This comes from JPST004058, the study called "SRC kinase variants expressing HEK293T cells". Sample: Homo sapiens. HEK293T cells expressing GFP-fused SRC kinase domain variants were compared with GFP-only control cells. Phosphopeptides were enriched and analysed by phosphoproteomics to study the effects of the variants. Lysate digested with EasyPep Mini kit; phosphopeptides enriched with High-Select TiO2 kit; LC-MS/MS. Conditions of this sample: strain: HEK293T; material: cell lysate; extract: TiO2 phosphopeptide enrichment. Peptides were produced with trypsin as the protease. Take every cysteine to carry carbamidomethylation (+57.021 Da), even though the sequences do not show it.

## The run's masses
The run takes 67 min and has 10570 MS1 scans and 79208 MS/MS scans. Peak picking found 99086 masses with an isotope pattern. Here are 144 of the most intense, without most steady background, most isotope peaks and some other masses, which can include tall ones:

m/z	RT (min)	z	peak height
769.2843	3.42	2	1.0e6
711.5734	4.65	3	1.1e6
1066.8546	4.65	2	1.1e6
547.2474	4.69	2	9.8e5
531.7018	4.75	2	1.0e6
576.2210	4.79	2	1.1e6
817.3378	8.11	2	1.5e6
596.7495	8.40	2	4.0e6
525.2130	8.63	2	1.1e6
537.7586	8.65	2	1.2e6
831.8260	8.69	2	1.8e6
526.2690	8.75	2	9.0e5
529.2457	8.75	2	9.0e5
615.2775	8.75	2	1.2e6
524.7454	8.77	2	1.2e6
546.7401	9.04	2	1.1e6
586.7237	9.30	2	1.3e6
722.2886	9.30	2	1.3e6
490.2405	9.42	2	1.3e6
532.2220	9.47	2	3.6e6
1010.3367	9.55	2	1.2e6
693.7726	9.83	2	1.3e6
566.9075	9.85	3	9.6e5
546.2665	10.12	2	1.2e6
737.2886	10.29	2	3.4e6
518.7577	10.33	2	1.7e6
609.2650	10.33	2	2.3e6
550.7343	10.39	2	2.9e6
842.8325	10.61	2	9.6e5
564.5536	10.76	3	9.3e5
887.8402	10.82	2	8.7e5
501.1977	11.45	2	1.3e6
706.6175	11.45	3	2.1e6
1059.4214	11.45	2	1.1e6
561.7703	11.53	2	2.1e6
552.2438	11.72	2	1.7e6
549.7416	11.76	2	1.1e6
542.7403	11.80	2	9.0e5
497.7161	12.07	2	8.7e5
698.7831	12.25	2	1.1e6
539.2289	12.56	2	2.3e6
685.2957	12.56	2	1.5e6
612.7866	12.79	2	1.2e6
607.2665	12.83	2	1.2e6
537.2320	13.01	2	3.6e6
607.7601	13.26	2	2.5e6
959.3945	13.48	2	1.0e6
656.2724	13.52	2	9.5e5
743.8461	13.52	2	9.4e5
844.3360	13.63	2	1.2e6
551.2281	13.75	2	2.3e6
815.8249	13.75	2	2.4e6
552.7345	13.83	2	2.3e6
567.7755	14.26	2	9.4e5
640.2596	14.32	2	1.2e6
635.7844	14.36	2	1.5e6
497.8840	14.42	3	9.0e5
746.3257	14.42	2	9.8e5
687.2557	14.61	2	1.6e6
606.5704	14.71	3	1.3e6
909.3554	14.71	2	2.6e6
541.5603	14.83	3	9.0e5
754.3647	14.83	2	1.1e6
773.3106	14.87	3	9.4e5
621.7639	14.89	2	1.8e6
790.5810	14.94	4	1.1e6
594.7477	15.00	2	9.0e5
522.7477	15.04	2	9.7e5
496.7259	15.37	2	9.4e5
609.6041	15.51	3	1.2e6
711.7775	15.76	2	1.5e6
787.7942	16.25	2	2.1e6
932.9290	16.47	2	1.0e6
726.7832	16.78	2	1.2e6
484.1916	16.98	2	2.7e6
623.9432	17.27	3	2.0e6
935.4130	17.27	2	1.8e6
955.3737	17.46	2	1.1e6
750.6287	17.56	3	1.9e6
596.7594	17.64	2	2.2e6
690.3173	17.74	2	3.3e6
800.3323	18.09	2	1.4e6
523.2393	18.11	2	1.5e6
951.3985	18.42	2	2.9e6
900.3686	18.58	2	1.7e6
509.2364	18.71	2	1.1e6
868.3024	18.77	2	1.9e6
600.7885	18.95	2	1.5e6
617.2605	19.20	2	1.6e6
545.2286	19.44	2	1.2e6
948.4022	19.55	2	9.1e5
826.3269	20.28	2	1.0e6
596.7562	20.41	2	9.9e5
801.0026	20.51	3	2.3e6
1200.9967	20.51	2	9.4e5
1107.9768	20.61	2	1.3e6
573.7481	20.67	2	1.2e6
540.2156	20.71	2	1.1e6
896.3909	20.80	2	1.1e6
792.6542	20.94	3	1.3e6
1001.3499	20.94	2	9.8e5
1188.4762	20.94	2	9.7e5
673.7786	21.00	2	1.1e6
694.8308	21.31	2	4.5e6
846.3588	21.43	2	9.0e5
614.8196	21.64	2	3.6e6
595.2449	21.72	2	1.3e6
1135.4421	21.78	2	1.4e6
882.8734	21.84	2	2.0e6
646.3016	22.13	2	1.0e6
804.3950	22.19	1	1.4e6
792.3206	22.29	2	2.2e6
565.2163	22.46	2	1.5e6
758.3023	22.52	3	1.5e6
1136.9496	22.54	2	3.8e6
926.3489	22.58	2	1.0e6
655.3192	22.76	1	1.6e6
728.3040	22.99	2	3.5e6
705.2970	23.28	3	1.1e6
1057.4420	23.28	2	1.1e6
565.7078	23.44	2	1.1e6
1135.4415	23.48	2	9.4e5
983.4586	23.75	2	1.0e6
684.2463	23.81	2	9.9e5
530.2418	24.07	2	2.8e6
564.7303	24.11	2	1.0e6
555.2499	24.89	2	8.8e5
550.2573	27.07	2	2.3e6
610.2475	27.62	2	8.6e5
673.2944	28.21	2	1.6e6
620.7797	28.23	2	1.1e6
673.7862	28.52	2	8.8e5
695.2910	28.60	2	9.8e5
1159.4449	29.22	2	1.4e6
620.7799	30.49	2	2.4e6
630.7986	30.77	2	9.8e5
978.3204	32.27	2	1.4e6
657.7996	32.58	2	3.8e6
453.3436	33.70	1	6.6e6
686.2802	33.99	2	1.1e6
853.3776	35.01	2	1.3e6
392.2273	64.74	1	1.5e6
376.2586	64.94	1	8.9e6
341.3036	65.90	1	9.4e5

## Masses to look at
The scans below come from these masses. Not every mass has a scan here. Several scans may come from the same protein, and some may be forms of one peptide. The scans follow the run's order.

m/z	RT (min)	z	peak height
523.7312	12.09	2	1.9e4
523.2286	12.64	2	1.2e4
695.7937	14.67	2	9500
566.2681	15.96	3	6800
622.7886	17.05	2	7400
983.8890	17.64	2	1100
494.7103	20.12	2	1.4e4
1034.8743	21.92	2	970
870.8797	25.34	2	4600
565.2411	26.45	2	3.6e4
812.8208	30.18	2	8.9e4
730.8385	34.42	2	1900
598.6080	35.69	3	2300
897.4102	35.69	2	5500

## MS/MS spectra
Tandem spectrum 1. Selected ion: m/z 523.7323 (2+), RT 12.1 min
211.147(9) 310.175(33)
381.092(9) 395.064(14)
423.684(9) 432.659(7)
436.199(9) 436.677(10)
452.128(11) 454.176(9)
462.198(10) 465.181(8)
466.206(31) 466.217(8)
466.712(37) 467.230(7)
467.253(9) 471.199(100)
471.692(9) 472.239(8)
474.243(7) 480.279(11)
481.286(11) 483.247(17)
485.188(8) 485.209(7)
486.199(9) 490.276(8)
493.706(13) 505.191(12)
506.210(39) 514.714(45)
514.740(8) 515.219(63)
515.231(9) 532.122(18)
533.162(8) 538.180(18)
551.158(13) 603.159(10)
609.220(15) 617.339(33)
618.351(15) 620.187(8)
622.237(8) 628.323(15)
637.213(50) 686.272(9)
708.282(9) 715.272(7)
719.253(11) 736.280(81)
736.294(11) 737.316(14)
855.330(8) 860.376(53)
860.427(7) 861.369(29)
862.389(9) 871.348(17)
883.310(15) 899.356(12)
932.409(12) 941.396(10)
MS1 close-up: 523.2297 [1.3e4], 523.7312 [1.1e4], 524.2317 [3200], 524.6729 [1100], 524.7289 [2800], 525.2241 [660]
Matched peaks: 310.18 (y2 +YK), 480.28 (y4 +AV), 617.34 (y5 +H), 860.38 (y6 +Y[Phospho]), 466.21 (y7(2+) +A), 637.21 (b5), 736.28 (b6 +V), 899.36 (b7 +Y), 620.19 (b5-17), 719.25 (b6-17), 609.22 (a5), 708.28 (a6), 871.35 (a7), 474.24 (precursor-98(2+)), 514.71 (precursor-17(2+)), 452.13 (int. AY[Phospho]H), 466.71 (y7(2+) iso1), 515.22 (precursor-17(2+) iso1)
Peptide: NAY[Phospho]HAVYK with an M+1 precursor, 0.99

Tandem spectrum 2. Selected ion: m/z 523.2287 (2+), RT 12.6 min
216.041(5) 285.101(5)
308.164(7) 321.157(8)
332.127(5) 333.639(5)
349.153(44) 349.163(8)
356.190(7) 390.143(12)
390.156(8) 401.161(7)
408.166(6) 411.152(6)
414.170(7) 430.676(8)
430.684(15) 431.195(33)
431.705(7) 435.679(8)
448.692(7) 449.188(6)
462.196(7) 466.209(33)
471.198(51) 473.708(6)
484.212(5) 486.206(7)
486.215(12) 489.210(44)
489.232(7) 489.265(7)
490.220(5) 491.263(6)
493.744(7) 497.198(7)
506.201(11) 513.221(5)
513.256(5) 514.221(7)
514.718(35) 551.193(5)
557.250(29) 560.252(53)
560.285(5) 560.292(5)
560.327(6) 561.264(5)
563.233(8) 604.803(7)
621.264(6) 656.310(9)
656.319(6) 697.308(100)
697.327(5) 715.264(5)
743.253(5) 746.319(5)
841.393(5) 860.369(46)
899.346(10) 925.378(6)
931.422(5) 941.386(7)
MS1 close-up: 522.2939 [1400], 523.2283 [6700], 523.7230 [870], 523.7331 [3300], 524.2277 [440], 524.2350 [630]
Matched peaks: 390.14 (y2 +Y[Phospho]K), 489.21 (y3 +V), 560.25 (y4 +A), 697.31 (y5 +H), 860.37 (y6 +Y), 430.68 (y6(2+)), 931.42 (y7 +A), 466.21 (y7(2+)), 349.15 (b3 +NAY), 486.21 (b4 +H), 557.25 (b5 +A), 656.32 (b6 +V), 899.35 (b7 +Y[Phospho]), 471.20 (y3-18), 332.13 (b3-17), 321.16 (a3), 514.22 (precursor-18(2+)), 514.72 (precursor-17(2+)), 216.04 (imm. Y(ph))
Peptide: NAYHAVY[Phospho]K, 0.99

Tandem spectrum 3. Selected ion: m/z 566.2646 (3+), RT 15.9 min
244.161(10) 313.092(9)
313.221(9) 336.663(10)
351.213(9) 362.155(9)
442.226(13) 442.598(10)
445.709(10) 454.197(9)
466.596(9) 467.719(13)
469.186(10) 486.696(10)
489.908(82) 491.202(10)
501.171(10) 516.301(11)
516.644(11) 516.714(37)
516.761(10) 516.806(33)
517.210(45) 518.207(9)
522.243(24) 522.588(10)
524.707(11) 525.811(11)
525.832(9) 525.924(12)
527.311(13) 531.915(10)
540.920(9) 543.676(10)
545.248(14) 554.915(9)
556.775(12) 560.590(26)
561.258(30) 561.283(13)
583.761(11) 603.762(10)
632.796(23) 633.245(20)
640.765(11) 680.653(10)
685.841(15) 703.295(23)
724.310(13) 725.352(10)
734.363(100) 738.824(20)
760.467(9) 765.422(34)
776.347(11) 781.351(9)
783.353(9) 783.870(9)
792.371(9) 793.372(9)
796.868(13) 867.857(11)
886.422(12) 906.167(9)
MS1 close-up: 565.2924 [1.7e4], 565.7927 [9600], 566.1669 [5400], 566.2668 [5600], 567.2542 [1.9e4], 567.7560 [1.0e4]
Matched peaks: 765.42 (y7), 685.84 (y11(2+)), 734.36 (y12(2+) +P), 489.91 (y12(3+)), 725.35 (y12-18(2+)), 783.35 (y13-17(2+)), 738.82 (b12-17(2+)), 560.59 (precursor-17(3+)), 469.19 (int. PY[Phospho]K), 703.30 (int. PY[Phospho]KPH)
Peptide: NDPY[Phospho]KPHPHDLVGK, 0.60

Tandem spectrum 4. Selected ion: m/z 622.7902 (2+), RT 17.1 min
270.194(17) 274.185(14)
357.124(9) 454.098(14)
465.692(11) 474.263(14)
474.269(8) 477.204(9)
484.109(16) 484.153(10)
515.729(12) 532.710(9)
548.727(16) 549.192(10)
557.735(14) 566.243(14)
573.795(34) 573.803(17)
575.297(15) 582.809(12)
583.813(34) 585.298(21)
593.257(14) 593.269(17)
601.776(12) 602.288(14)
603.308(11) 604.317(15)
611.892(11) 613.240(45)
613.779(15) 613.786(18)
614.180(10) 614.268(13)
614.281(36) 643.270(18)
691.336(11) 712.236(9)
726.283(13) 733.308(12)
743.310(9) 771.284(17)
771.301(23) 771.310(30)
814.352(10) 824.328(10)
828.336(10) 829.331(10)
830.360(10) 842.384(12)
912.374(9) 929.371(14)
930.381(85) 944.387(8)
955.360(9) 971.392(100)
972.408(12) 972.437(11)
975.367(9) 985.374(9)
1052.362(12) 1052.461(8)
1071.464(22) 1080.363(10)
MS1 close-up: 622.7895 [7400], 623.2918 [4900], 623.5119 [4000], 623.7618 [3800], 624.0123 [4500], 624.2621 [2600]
Matched peaks: 274.19 (y2 +VR), 474.27 (y4 +AE), 603.31 (y5 +E), 975.37 (y7 +Y[Phospho]E), 566.24 (y8(2+) +R), 270.19 (b2 +LR), 771.31 (b5 +Y[Phospho]EE), 971.39 (b7 +AE), 585.30 (y5-18), 557.74 (y8-17(2+)), 824.33 (b6-18), 1052.46 (b8-18), 743.31 (a5), 573.80 (precursor-98(2+)), 613.78 (precursor-18(2+)), 614.27 (precursor-17(2+))
Peptide: LRY[Phospho]EEAEVR, 0.98

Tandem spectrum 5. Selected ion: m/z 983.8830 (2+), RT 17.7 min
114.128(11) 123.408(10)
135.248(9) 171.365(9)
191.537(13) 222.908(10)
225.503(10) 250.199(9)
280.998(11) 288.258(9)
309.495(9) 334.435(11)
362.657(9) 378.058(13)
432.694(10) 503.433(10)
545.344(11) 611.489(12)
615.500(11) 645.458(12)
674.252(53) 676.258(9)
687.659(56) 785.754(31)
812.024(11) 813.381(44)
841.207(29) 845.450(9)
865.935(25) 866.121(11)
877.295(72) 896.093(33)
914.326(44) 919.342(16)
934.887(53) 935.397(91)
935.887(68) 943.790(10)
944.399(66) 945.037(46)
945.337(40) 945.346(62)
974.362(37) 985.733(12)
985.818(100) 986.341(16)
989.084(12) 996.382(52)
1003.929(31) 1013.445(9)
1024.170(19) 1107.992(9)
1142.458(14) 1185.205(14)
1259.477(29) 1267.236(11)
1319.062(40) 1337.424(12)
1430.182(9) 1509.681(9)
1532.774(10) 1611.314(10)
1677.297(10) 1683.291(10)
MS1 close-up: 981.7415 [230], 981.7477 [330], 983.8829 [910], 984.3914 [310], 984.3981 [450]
Matched peaks: no ion series assigned
Peptide: not identified

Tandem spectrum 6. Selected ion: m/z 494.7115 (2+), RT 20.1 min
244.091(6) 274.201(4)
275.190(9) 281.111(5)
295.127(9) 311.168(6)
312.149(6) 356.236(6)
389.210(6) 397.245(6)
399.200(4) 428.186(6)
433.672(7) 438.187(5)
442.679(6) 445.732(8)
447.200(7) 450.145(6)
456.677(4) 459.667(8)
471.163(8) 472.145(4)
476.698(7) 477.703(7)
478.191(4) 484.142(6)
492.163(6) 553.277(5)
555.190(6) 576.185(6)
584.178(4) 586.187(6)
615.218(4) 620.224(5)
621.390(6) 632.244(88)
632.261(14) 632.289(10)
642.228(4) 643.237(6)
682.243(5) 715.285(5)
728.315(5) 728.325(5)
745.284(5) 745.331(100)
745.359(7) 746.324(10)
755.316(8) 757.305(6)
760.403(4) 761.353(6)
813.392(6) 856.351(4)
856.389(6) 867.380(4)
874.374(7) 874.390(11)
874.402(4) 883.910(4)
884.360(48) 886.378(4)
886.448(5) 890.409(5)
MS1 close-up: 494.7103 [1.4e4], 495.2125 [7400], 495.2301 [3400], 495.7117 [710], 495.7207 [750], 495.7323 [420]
Matched peaks: 389.21 (y3 +DVR), 632.24 (y4 +Y[Phospho]), 745.33 (y5 +I), 874.37 (y6 +E), 244.09 (b2 +NE), 615.22 (y4-17), 728.32 (y5-17), 856.35 (y6-18), 472.15 (int. IY[Phospho]D)
Peptide: NEIY[Phospho]DVR, 0.95

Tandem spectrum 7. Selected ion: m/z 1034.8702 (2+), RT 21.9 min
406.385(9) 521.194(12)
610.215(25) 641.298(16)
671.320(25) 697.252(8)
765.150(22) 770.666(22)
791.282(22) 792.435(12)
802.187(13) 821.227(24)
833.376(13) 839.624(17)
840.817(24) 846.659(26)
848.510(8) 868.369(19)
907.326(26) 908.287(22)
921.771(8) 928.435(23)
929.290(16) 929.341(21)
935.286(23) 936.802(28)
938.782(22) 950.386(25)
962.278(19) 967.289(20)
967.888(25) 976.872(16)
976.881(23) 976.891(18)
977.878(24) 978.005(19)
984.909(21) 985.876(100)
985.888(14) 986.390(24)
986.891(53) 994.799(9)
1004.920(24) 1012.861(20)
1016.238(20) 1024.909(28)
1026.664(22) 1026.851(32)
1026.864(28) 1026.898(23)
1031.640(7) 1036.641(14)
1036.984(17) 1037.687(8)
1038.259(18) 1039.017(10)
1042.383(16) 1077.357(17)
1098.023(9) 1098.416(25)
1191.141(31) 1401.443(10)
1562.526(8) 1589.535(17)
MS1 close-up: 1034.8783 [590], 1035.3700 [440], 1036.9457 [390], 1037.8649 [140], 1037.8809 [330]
Matched peaks: 833.38 (y6), 610.22 (b5), 697.25 (b6 +S), 1562.53 (b12), 985.89 (precursor-98(2+)), 986.39 (precursor-98(2+) iso1), 986.89 (precursor-98(2+) iso2)
Peptide: NKAS[Phospho]ESS[Phospho]EQDYYSNMR, 0.30; NKASES[Phospho]S[Phospho]EQDYYSNMR, 0.15; NKAS[Phospho]ESSEQDY[Phospho]YSNMR, 0.10; NKAS[Phospho]ESSEQDYY[Phospho]SNMR, 0.05

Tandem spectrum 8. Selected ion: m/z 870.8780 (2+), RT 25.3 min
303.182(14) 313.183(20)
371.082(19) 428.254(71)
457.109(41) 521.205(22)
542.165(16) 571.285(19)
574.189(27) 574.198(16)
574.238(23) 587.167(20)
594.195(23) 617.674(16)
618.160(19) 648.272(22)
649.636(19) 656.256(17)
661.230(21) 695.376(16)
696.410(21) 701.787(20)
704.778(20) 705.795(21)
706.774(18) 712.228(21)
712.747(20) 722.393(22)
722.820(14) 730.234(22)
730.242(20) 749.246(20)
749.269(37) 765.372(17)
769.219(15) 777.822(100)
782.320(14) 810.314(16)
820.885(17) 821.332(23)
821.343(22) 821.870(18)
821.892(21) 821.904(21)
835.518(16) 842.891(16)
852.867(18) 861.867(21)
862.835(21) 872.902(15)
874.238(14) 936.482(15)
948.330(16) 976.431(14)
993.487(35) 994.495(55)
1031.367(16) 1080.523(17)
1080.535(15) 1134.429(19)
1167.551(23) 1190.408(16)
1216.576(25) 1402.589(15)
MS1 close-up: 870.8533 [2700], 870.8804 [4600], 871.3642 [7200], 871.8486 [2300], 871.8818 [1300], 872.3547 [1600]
Matched peaks: 993.49 (y9), 1080.52 (y10 +S), 1167.55 (y11 +S), 705.80 (y12(2+) +Y[Phospho]), 777.82 (y14(2+) +SG), 821.34 (y15(2+) +S), 574.19 (b5), 661.23 (b6 +S), 1134.43 (b11), 730.24 (b7-18), 821.89 (precursor-98(2+)), 861.87 (precursor-18(2+))
Peptide: VSSGY[Phospho]SSPTTSEMSIK, 0.90

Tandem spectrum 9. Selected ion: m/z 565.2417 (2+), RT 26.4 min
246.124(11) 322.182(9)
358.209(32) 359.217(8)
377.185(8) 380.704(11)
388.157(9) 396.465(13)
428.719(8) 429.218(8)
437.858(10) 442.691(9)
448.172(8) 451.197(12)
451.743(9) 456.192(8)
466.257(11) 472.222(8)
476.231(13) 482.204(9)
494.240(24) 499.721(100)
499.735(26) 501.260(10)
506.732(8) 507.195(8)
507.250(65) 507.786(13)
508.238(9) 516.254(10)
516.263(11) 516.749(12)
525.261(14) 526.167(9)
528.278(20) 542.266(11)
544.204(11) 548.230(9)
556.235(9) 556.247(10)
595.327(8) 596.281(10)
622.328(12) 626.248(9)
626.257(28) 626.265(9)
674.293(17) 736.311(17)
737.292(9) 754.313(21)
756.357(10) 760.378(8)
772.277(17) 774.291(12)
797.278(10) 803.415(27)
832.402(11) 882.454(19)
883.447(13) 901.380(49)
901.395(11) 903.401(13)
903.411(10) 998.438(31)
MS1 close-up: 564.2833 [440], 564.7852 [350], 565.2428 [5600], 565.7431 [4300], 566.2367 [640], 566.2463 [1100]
Matched peaks: 358.21 (y4), 626.26 (y6 +TS[Phospho]), 754.31 (y7 +Q), 901.38 (y8 +F), 451.20 (y8(2+)), 998.44 (y9 +P), 499.72 (y9(2+)), 772.28 (b6), 507.20 (y5-18), 528.28 (y6-98), 736.31 (y7-18), 737.29 (y7-17), 803.42 (y8-98), 674.29 (b6-98), 516.25 (precursor-98(2+)), 556.24 (precursor-18(2+)), 377.19 (int. FQT)
Peptide: MPFQTS[Phospho]PGGK, 0.95

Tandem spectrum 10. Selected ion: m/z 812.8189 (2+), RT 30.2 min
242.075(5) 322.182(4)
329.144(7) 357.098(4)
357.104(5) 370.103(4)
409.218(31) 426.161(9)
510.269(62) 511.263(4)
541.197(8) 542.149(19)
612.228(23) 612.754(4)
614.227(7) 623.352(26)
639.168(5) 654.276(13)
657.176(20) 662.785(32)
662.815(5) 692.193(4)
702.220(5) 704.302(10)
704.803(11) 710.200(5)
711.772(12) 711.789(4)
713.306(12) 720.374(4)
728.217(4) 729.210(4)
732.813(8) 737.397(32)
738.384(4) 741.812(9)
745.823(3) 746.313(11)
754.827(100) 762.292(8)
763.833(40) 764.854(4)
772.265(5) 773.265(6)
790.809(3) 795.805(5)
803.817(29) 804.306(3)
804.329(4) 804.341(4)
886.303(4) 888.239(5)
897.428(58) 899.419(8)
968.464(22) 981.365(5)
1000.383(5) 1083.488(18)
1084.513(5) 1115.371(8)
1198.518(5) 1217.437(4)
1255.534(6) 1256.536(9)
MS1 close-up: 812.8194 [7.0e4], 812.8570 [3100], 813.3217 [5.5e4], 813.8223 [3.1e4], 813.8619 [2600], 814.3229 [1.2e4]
Matched peaks: 322.18 (y2 +FR), 409.22 (y3 +S), 510.27 (y4 +T), 623.35 (y5 +L), 737.40 (y6 +N), 897.43 (y7 +C), 968.46 (y8 +A), 1083.49 (y9 +D), 1198.52 (y10 +D), 1255.53 (y11 +G), 370.10 (b3 +T[Phospho]TS), 542.15 (b5 +GD), 657.18 (b6 +D), 728.22 (b7 +A), 888.24 (b8 +C), 1115.37 (b10 +NL), 720.37 (y6-17), 662.79 (y12-18(2+)), 713.31 (y13-18(2+)), 329.14 (b4-98), 639.17 (b6-18), 710.20 (b7-18), 763.83 (precursor-98(2+)), 803.82 (precursor-18(2+)), 804.31 (precursor-17(2+)), 1256.54 (y11 iso1)
Peptide: T[Phospho]TSGDDACNLTSFR, 0.90

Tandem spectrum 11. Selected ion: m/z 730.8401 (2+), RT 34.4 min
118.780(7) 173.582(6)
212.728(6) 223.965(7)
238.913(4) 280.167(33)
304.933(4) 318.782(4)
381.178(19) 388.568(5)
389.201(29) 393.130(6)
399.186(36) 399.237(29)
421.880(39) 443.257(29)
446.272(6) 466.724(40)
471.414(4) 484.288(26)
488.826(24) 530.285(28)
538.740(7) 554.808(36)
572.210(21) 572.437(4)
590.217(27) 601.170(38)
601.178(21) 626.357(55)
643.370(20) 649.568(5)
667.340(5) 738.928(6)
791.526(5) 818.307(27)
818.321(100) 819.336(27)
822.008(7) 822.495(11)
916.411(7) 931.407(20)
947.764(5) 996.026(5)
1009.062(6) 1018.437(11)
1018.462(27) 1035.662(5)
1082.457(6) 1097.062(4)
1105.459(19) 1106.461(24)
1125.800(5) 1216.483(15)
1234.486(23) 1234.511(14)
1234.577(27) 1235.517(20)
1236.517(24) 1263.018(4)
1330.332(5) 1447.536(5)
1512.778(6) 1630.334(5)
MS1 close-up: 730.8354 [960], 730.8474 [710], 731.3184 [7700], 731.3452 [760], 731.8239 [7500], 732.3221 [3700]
Matched peaks: 818.32 (y6), 931.41 (y7 +I), 1018.44 (y8 +S), 1105.46 (y9 +S), 1234.51 (y10 +E), 443.26 (b4), 530.29 (b5 +S), 643.37 (b6 +I), 572.21 (y4-18), 601.18 (int. PMEY[Phospho]), 1106.46 (y9 iso1), 1235.52 (y10 iso1), 1236.52 (y10 iso2)
Peptide: ILESSIPMEY[Phospho]AK, 0.99

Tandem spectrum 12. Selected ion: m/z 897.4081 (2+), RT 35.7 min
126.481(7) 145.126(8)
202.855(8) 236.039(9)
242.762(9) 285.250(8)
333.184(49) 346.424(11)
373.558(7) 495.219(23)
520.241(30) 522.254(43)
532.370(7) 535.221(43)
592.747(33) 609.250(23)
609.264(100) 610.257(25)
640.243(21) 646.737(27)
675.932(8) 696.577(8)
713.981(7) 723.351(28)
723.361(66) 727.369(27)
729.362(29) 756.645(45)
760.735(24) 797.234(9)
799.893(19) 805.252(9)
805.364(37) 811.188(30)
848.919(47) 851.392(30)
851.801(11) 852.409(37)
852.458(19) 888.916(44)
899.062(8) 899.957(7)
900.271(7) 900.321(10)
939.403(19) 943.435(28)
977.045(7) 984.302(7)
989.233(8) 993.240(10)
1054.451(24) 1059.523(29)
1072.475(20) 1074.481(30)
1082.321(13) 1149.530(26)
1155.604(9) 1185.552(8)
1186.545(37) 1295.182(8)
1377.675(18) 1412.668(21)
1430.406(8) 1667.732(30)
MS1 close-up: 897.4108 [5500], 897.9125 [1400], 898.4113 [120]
Matched peaks: 943.44 (y7), 1072.48 (y8 +E), 1185.55 (y9 +L), 1412.67 (y11 +NI), 609.26 (b5), 851.39 (b7 +LE), 1054.45 (y8-18)
Peptide: HDENILESEPIVY[Phospho]R, 0.90

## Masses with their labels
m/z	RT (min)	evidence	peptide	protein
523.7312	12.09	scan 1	NAY[Phospho]HAVYK with an M+1 precursor	NCKAP1
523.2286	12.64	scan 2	NAYHAVY[Phospho]K	NCKAP1
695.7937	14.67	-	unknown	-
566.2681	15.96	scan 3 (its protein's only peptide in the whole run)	NDPY[Phospho]KPHPHDLVGK (uncertain)	REL, if the peptide is right (rests on one peptide)
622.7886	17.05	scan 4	LRY[Phospho]EEAEVR	USP8
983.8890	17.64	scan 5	unknown	-
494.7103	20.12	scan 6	NEIY[Phospho]DVR	SMC6
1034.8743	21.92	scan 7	NKAS[Phospho]ESS[Phospho]EQDYYSNMR (only a guess)	RBM45, if the peptide is right
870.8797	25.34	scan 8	VSSGY[Phospho]SSPTTSEMSIK	TTC28
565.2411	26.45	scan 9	MPFQTS[Phospho]PGGK	MECP2
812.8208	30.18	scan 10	T[Phospho]TSGDDACNLTSFR	DOCK7
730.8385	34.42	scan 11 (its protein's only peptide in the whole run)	ILESSIPMEY[Phospho]AK	TDRD3 (rests on one peptide)
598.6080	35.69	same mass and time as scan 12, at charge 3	HDENILESEPIVY[Phospho]R	EDC3
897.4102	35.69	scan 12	HDENILESEPIVY[Phospho]R	EDC3